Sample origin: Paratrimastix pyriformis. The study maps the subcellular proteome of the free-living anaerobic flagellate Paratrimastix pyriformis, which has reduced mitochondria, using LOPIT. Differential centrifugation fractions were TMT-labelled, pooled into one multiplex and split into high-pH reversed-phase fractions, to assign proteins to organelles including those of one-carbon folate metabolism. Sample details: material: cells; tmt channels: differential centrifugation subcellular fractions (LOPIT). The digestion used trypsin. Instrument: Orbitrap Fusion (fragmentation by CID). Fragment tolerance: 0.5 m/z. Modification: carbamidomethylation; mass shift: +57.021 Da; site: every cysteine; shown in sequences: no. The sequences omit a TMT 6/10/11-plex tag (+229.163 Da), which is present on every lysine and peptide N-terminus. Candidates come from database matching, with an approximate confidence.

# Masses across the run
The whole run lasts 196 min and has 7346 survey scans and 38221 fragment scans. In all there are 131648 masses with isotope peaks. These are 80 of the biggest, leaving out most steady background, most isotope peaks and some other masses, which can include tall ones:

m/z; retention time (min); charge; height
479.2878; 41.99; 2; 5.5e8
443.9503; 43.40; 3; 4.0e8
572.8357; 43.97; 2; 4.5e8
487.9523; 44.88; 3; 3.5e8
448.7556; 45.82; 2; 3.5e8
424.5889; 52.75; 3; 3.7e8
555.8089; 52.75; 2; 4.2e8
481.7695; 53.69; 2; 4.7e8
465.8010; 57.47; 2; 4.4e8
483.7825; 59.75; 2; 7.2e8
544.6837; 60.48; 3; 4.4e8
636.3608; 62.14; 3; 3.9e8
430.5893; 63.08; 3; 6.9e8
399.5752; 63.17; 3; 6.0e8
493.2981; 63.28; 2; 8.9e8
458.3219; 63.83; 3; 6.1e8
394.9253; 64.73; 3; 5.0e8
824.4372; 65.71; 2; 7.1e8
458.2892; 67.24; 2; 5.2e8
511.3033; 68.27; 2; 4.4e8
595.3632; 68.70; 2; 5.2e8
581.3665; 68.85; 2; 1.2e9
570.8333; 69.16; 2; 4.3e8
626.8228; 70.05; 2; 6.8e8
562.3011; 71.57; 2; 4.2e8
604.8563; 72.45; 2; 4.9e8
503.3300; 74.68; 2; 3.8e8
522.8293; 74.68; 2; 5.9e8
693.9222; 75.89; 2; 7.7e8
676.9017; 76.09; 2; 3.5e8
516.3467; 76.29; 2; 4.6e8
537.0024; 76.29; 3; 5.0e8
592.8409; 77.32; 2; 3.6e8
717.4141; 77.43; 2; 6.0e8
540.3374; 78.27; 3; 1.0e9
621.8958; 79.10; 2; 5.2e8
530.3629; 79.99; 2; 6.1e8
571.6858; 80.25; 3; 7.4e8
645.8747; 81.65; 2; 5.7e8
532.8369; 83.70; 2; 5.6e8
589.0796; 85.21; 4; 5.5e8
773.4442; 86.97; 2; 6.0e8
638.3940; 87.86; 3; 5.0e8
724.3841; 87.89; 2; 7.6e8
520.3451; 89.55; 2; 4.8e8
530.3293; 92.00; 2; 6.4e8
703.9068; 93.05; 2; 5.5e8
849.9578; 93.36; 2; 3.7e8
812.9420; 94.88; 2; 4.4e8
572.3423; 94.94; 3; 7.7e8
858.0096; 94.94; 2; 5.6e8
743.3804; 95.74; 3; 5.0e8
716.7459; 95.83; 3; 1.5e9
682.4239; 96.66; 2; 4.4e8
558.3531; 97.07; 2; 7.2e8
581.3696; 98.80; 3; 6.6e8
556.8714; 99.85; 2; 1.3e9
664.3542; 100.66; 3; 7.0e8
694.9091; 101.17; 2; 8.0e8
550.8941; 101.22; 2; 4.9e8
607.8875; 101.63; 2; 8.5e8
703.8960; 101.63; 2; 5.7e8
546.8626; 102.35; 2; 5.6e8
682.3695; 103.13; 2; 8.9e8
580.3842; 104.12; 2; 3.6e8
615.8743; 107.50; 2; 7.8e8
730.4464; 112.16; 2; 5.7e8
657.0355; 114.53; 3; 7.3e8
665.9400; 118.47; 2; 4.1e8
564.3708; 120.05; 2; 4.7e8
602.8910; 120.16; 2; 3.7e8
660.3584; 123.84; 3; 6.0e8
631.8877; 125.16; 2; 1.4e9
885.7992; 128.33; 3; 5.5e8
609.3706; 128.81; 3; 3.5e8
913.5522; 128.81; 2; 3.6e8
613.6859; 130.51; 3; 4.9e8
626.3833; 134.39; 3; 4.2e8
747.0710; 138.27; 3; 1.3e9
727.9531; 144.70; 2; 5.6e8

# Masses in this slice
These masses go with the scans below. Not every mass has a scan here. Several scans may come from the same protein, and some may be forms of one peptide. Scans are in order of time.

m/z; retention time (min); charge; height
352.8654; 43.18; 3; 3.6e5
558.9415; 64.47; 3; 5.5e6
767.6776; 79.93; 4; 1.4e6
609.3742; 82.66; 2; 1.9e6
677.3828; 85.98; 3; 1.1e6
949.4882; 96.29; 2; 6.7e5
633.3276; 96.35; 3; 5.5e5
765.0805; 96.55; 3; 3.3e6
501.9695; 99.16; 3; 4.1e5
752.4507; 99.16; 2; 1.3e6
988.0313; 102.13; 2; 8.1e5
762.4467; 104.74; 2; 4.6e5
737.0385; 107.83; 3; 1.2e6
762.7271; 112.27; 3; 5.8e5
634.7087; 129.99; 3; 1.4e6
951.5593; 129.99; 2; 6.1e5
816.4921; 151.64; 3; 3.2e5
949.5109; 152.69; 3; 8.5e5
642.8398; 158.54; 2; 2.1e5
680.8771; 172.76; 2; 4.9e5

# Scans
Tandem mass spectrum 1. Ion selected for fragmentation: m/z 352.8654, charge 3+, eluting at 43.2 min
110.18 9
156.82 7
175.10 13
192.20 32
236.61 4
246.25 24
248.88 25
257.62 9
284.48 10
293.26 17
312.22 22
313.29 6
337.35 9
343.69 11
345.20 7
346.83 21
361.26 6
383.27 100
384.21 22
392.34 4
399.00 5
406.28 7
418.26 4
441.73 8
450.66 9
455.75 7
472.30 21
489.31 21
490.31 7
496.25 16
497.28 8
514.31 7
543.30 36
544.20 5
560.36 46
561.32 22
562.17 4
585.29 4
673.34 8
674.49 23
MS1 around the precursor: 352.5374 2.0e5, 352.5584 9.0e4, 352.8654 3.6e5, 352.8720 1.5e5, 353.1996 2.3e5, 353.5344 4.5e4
Labelled peaks: 175.10 [y1 +R], 246.25 [y2 +A], 383.27 [y3 +H], 192.20 [y3^2], 514.31 [y4 +M], 257.62 [y4^2], 585.29 [y5 +A], 293.26 [y5^2], 472.30 [b2 +LE], 543.30 [b3 +A], 674.49 [b4 +M], 406.28 [b5^2 +H], 441.73 [b6^2 +A], 110.18 [immonium H], 384.21 [y3 isotope], 544.20 [b3 isotope]
First choice: LEAMHAR 0.99
From: Peptide-N-asparagine amidase (PAPYR_2577, A0ABQ8UPM8)

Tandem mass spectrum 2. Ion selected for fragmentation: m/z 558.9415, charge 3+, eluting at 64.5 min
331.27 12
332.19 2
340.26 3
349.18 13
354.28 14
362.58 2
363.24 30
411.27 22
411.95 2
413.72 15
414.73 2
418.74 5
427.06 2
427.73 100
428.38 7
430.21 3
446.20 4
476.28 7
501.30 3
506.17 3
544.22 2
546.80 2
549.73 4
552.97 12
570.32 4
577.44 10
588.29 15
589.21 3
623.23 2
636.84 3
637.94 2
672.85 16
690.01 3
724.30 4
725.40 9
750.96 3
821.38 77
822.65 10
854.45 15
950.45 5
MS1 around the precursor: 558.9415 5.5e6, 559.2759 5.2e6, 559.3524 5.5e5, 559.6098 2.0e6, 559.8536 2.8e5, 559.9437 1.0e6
Labelled peaks: 331.27 [y3 +GVR], 446.20 [y4 +D], 577.44 [y5 +M], 724.30 [y6 +F], 821.38 [y7 +P], 411.27 [y7^2], 950.45 [y8 +E], 544.22 [y9^2 +H], 430.21 [b2 +AE], 501.30 [b3 +A], 588.29 [b4 +S], 725.40 [b5 +H], 854.45 [b6 +E], 427.73 [b6^2], 549.73 [b8^2 +PF], 672.85 [b10^2 +MD], 750.96 [b12^2 +GV], 570.32 [b4-H2O], 418.74 [b6-H2O^2], 552.97 [precursor-H2O^3], 589.21 [b4 isotope]
First choice: AEASHEPFMDGVR 0.99
From: Maltase (PAPYR_2976, A0ABQ8UVG1)

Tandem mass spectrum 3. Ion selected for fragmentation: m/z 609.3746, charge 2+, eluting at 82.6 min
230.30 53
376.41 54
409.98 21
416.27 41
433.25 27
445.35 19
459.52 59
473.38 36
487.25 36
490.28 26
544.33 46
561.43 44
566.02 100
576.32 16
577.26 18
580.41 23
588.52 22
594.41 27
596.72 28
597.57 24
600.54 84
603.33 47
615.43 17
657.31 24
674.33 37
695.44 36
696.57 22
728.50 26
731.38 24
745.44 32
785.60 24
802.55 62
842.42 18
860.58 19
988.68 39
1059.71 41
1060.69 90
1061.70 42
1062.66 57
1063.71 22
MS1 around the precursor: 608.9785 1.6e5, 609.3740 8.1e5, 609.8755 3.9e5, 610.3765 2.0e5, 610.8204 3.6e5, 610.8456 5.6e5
Labelled peaks: 376.41 [y1 +K], 433.25 [y2 +G], 561.43 [y3 +Q], 674.33 [y4 +L], 745.44 [y5 +A], 473.38 [b2 +GW], 544.33 [b3 +A], 657.31 [b4 +L], 785.60 [b5 +Q], 842.42 [b6 +G], 728.50 [y5-NH3], 445.35 [a2], 600.54 [precursor-H2O^2]
First choice: GWALQGK 0.98
From: TNF receptor-associated factor 3 (PAPYR_2302, A0ABQ8USE3)

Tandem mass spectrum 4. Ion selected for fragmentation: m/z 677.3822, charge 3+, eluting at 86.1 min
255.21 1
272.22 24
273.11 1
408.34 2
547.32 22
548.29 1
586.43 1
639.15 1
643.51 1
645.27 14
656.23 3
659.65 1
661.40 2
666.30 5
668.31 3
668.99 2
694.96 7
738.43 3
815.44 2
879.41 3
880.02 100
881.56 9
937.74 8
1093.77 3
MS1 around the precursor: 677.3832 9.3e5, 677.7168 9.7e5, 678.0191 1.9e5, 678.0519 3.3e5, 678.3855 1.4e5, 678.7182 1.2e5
Labelled peaks: 272.22 [y2 +PR], 937.74 [y9], 666.30 [y12^2 +DYD], 408.34 [b3^2 +IKD], 1093.77 [b5 +YD], 547.32 [b5^2], 645.27 [b7^2 +PV], 694.96 [b8^2 +V], 738.43 [b9^2 +S], 880.02 [b12^2 +PAD]
First choice: IKDYDPVVSPADPR 0.99
From: Vacuolar protein sorting-associated protein 13a (PAPYR_9288, A0ABQ8UEC9)

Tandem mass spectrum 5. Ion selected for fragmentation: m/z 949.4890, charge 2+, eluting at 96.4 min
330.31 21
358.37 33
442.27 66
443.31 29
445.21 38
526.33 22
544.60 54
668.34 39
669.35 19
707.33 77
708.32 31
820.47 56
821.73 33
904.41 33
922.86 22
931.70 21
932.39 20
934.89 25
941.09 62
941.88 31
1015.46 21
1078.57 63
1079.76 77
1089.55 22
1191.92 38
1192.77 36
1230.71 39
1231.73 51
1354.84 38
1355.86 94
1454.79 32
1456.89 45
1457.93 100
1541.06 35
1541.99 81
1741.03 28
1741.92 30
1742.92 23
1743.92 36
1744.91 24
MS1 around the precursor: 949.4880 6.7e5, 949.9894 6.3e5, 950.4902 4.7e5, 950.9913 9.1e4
Labelled peaks: 442.27 [y4], 668.34 [y6 +PE], 1078.57 [y9 +SCY], 1191.92 [y10 +L], 1354.84 [y11 +Y], 1541.06 [y13 +SV], 358.37 [b1 +Q], 445.21 [b2 +S], 544.60 [b3 +V], 707.33 [b4 +Y], 820.47 [b5 +L], 1230.71 [b8 +SCY], 1456.89 [b10 +PE], 526.33 [b3-H2O], 330.31 [a1], 669.35 [y6 isotope], 708.32 [b4 isotope], 1192.77 [y10 isotope]
First choice: QSVYLSCYPEGPIR 0.99
From: Vacuolar protein sorting-associated protein 13a (PAPYR_9288, A0ABQ8UEC9)

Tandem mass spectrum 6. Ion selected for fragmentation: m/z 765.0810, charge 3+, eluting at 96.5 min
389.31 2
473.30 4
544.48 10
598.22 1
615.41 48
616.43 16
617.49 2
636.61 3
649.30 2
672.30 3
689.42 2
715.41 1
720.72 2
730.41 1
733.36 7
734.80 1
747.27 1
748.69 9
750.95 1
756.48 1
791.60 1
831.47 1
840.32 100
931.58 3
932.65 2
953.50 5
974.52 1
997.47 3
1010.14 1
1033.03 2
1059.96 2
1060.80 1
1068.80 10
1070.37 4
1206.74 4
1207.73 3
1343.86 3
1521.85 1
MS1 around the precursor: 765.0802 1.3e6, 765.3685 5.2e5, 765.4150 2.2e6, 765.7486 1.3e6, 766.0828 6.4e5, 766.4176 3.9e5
Labelled peaks: 389.31 [y3 +LTR], 615.41 [y5 +PE], 544.48 [y7^2 +KD], 997.47 [y15^2], 649.30 [b4], 748.69 [b5 +V], 1206.74 [b9], 840.32 [b11^2 +KD], 616.43 [y5 isotope], 1207.73 [b9 isotope]
First choice: ASCTVPFVDKDPELTR 0.99
From: Peptide-N-asparagine amidase (PAPYR_2577, A0ABQ8UPM8)

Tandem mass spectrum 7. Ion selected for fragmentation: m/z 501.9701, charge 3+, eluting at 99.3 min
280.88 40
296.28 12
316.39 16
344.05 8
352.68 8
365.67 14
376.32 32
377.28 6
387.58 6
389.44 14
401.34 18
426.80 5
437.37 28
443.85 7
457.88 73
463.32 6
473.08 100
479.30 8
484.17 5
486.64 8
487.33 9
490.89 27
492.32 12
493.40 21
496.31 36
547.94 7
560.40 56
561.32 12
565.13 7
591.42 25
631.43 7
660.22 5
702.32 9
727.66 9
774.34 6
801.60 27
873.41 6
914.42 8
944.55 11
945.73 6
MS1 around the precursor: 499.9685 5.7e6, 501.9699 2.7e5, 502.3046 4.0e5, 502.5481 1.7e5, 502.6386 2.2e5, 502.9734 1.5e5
Labelled peaks: 376.32 [y1 +K], 463.32 [y2 +S], 560.40 [y3 +P], 280.88 [y3^2], 631.43 [y4 +A], 316.39 [y4^2], 365.67 [y5^2 +V], 487.33 [b3 +GLS], 774.34 [b5 +TW], 873.41 [b6 +V], 437.37 [b6^2], 944.55 [b7 +A], 473.08 [b7^2], 565.13 [b9^2 +PS], 496.31 [precursor-H2O^3], 377.28 [y1 isotope], 561.32 [y3 isotope], 945.73 [b7 isotope]
First choice: GLSTWVAPSK 0.99
From: Vacuolar protein sorting-associated protein 13a (PAPYR_9288, A0ABQ8UEC9)

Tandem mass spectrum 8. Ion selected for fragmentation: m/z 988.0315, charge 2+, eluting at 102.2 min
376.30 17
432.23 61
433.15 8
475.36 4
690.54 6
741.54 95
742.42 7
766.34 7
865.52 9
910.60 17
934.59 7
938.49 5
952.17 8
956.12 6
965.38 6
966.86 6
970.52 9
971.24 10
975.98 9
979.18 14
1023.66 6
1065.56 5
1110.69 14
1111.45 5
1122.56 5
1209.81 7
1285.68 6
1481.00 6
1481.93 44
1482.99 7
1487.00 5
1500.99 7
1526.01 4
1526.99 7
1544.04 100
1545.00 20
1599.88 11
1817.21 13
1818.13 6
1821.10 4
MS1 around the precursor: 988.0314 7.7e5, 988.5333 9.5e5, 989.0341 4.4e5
Labelled peaks: none
First choice: no peptide assigned

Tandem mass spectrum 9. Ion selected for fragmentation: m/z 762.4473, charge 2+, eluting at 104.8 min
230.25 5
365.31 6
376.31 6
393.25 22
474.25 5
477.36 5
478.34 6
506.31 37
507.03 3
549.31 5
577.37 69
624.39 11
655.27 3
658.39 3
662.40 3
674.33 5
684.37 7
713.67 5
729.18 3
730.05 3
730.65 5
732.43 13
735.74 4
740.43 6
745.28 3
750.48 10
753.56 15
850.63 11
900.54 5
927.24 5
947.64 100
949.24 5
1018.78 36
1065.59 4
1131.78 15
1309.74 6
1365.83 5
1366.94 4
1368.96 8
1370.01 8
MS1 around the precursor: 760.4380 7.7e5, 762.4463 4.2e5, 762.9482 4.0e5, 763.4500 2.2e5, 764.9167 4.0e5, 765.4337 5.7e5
Labelled peaks: 376.31 [y1 +K], 477.36 [y2 +T], 624.39 [y3 +F], 850.63 [y5 +PE], 947.64 [y6 +P], 474.25 [y6^2], 1018.78 [y7 +A], 1131.78 [y8 +I], 393.25 [b1 +Y], 506.31 [b2 +I], 577.37 [b3 +A], 674.33 [b4 +P], 900.54 [b6 +PE], 365.31 [a1], 478.34 [a2], 549.31 [a3]
First choice: YIAPPEFTK 0.99
From: DExH-box ATP-dependent RNA helicase DExH7 (PAPYR_6124, A0ABQ8UID4)

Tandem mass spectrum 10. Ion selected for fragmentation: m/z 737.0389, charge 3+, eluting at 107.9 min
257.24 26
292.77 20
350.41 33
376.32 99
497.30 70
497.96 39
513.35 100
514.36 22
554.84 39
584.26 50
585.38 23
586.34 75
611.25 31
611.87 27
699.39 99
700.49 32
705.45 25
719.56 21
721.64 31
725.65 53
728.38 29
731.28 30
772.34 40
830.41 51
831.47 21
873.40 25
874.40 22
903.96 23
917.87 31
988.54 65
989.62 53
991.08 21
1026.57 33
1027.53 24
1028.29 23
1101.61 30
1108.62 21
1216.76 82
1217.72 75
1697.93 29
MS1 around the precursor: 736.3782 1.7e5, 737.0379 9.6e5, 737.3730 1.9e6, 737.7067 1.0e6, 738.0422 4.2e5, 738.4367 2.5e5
Labelled peaks: 376.32 [y1 +K], 513.35 [y2 +H], 257.24 [y2^2], 584.26 [y3 +A], 292.77 [y3^2], 699.39 [y4 +D], 350.41 [y4^2], 830.41 [y5 +M], 497.30 [y6^2 +Y], 1108.62 [y7 +D], 554.84 [y7^2], 611.25 [y8^2 +I], 719.56 [y10^2 +TD], 586.34 [b3 +EVQ], 772.34 [b4 +W], 873.40 [b5 +T], 988.54 [b6 +D], 1101.61 [b7 +I], 1216.76 [b8 +D], 917.87 [b13^2], 731.28 [precursor-H2O^3], 514.36 [y2 isotope], 585.38 [y3 isotope], 700.49 [y4 isotope], 831.47 [y5 isotope], 1217.72 [b8 isotope]
First choice: EVQWTDIDYMDAHK 0.99
From: Maltase (PAPYR_2976, A0ABQ8UVG1)

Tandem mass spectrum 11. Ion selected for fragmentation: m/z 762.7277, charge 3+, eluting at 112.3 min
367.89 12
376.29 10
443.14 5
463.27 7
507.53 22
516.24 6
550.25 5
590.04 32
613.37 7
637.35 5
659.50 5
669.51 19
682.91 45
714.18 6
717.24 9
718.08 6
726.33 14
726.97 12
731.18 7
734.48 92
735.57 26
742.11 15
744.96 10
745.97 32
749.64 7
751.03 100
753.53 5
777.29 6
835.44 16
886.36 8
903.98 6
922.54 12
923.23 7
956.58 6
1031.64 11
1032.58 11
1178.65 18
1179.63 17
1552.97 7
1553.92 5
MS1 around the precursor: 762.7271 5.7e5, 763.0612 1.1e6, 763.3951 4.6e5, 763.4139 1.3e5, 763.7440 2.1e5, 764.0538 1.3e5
Labelled peaks: 376.29 [y1 +K], 463.27 [y2 +S], 550.25 [y3 +S], 637.35 [y4 +S], 734.48 [y5 +P], 367.89 [y5^2], 835.44 [y6 +T], 922.54 [y7 +S], 1031.64 [b8], 516.24 [b8^2], 1178.65 [b9 +F], 590.04 [b9^2], 682.91 [b10^2 +W], 726.33 [b11^2 +S], 1552.97 [b12 +T], 507.53 [b8-H2O^2], 735.57 [y5 isotope], 1179.63 [b9 isotope], 1553.92 [b12 isotope]
First choice: NVADTATEFWSTPSSSK 0.99
From: Uncharacterized protein (PAPYR_2384, A0ABQ8UR65)

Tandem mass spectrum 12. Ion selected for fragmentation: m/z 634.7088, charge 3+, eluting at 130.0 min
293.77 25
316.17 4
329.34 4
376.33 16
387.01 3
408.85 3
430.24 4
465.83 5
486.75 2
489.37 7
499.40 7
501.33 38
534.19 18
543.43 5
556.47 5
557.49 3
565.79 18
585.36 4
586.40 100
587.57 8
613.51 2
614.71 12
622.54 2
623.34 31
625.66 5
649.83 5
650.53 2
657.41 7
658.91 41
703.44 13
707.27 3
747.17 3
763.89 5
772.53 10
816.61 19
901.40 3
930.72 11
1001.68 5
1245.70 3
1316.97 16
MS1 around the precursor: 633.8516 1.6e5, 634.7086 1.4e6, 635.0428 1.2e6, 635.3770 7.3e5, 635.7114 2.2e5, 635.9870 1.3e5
Labelled peaks: 376.33 [y1 +K], 489.37 [y2 +I], 586.40 [y3 +P], 293.77 [y3^2], 657.41 [y4 +A], 329.34 [y4^2], 772.53 [y5 +D], 387.01 [y5^2], 486.75 [y7^2 +AE], 499.40 [b3 +LGV], 556.47 [b4 +G], 703.44 [b5 +F], 816.61 [b6 +L], 408.85 [b6^2], 930.72 [b7 +N], 465.83 [b7^2], 1001.68 [b8 +A], 501.33 [b8^2], 565.79 [b9^2 +E], 1245.70 [b10 +D], 623.34 [b10^2], 658.91 [b11^2 +A], 763.89 [b13^2 +PI], 614.71 [b10-H2O^2], 649.83 [b11-H2O^2], 587.57 [y3 isotope]
First choice: LGVGFLNAEDAPIK 0.99
From: Vacuolar protein sorting-associated protein 13a (PAPYR_9288, A0ABQ8UEC9)

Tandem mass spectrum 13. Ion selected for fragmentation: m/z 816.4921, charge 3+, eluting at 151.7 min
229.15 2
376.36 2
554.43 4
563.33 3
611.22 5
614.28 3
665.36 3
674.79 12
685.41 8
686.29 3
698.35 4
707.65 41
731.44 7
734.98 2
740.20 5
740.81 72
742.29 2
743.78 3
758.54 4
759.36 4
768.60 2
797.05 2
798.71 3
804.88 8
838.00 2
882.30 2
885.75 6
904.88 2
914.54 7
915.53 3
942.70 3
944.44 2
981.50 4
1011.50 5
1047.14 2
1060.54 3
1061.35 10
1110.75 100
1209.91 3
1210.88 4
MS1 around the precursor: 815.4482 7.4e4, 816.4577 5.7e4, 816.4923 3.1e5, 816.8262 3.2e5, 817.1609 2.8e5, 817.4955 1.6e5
Labelled peaks: 229.15 [y2 +PL], 882.30 [y17^2], 614.28 [b4], 685.41 [b5 +A], 885.75 [b15^2], 942.70 [b17^2 +GG], 674.79 [b18^3 +H], 707.65 [b19^3 +V], 740.81 [b20^3 +V], 731.44 [y8-H2O], 981.50 [y10-H2O], 686.29 [b5 isotope]
First choice: VTLAAPLETLPLHLAGGHVVPL 0.80; else other 0.20
From: Maltase (PAPYR_2976, A0ABQ8UVG1), if the peptide is right

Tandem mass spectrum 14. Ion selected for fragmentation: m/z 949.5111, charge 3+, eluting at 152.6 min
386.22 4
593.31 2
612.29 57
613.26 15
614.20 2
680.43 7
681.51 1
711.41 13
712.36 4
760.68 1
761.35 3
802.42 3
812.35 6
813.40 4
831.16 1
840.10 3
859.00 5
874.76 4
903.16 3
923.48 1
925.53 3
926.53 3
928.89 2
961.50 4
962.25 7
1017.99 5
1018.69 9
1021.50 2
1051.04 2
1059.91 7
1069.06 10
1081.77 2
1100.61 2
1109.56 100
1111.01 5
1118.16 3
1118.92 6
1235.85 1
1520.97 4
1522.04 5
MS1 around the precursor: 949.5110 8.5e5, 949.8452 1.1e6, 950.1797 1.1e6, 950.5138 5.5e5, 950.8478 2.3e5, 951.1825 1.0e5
Labelled peaks: 386.22 [y4], 612.29 [y6 +PE], 711.41 [y7 +V], 812.35 [y8 +T], 925.53 [y9 +I], 1081.77 [y11 +GV], 593.31 [b3 +YSL], 680.43 [b4 +S], 1021.50 [b7 +PPF], 1520.97 [b12], 840.10 [b14^2 +GT], 961.50 [b17^2 +SGV], 1017.99 [b18^2 +I], 1069.06 [b19^2 +T], 1118.16 [b20^2 +V], 903.16 [b16-H2O^2], 1109.56 [b20-H2O^2], 613.26 [y6 isotope], 681.51 [b4 isotope], 712.36 [y7 isotope], 813.40 [y8 isotope], 1522.04 [b12 isotope]
First choice: YSLSPPFTLDAVGTSGVITVPEGPGR 0.90
From: Vacuolar protein sorting-associated protein 13a (PAPYR_9288, A0ABQ8UEC9)

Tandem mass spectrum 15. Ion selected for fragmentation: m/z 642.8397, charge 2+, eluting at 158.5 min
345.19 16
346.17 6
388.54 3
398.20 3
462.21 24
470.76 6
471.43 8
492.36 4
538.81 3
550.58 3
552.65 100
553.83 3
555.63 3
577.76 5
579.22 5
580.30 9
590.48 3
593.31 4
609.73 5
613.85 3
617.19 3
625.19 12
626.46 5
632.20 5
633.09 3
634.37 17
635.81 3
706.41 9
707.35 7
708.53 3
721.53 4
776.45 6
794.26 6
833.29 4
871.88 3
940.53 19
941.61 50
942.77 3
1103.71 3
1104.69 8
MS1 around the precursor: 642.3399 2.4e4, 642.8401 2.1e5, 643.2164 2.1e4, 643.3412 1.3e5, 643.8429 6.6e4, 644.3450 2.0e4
Labelled peaks: 345.19 [y2 +YY], 579.22 [y4 +SF], 593.31 [b3 +YSL], 706.41 [b4 +I], 940.53 [b6 +SF], 1103.71 [b7 +Y], 462.21 [b2-H2O]
First choice: YSLISFYY 0.99
From: Maltase (PAPYR_2976, A0ABQ8UVG1)

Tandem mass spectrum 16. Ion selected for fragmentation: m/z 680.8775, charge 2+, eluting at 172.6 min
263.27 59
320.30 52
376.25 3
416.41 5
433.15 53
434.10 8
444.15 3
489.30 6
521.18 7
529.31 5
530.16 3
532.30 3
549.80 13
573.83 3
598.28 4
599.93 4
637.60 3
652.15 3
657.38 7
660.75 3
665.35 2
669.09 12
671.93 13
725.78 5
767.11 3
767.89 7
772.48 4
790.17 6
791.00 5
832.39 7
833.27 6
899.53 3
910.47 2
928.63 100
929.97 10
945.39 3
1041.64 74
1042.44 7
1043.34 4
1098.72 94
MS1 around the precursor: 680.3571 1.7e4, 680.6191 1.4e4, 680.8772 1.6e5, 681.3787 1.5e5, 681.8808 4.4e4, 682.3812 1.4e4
Labelled peaks: 263.27 [y2 +PF], 320.30 [y3 +G], 433.15 [y4 +L], 532.30 [y5 +V], 832.39 [y9], 416.41 [b1 +W], 529.31 [b2 +I], 657.38 [b4 +GA], 772.48 [b5 +D], 928.63 [b7 +GV], 1041.64 [b8 +L], 1098.72 [b9 +G], 910.47 [b7-H2O], 671.93 [precursor-H2O^2], 434.10 [y4 isotope], 1042.44 [b8 isotope]
First choice: WIGADGVLGPF 0.99
From: Vacuolar protein sorting-associated protein 13a (PAPYR_9288, A0ABQ8UEC9)

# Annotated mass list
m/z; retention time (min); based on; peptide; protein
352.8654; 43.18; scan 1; LEAMHAR; Peptide-N-asparagine amidase (A0ABQ8UPM8)
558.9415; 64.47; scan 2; AEASHEPFMDGVR; Maltase (A0ABQ8UVG1)
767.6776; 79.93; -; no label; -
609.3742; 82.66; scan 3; GWALQGK; TNF receptor-associated factor 3 (A0ABQ8USE3)
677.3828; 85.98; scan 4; IKDYDPVVSPADPR; Vacuolar protein sorting-associated protein 13a (A0ABQ8UEC9)
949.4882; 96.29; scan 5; QSVYLSCYPEGPIR; Vacuolar protein sorting-associated protein 13a (A0ABQ8UEC9)
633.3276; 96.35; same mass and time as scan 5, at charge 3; QSVYLSCYPEGPIR; Vacuolar protein sorting-associated protein 13a (A0ABQ8UEC9)
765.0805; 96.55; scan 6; ASCTVPFVDKDPELTR; Peptide-N-asparagine amidase (A0ABQ8UPM8)
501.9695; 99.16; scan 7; GLSTWVAPSK; Vacuolar protein sorting-associated protein 13a (A0ABQ8UEC9)
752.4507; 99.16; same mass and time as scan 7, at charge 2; GLSTWVAPSK; Vacuolar protein sorting-associated protein 13a (A0ABQ8UEC9)
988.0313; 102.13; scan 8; no label; -
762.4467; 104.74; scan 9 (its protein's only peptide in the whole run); YIAPPEFTK; DExH-box ATP-dependent RNA helicase DExH7 (A0ABQ8UID4) (rests on one peptide)
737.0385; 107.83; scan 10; EVQWTDIDYMDAHK; Maltase (A0ABQ8UVG1)
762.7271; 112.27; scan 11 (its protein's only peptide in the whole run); NVADTATEFWSTPSSSK; Uncharacterized protein (A0ABQ8UR65) (rests on one peptide)
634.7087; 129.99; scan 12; LGVGFLNAEDAPIK; Vacuolar protein sorting-associated protein 13a (A0ABQ8UEC9)
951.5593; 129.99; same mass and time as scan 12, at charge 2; LGVGFLNAEDAPIK; Vacuolar protein sorting-associated protein 13a (A0ABQ8UEC9)
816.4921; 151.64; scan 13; VTLAAPLETLPLHLAGGHVVPL (uncertain); Maltase (A0ABQ8UVG1), if the peptide is right
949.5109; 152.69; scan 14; YSLSPPFTLDAVGTSGVITVPEGPGR; Vacuolar protein sorting-associated protein 13a (A0ABQ8UEC9)
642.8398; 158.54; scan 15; YSLISFYY; Maltase (A0ABQ8UVG1)
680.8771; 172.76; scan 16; WIGADGVLGPF; Vacuolar protein sorting-associated protein 13a (A0ABQ8UEC9)

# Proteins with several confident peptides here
- Scans 1 and 6: 2 peptides of Peptide-N-asparagine amidase (PAPYR_2577, A0ABQ8UPM8). These scans cover residues 24-39 and 41-47 of its 507 residues.
- Scans 2, 10 and 15: 3 peptides of Maltase (PAPYR_2976, A0ABQ8UVG1). These scans cover residues 299-312, 350-362 and 620-627 of its 926 residues. Scan 13 may belong here too.
- Scans 4, 5, 7, 12, 14 and 16: 6 peptides of Vacuolar protein sorting-associated protein 13a (PAPYR_9288, A0ABQ8UEC9). These scans cover residues 572-581, 1385-1410, 1654-1681, 2050-2063 and 2317-2327 of its 2468 residues.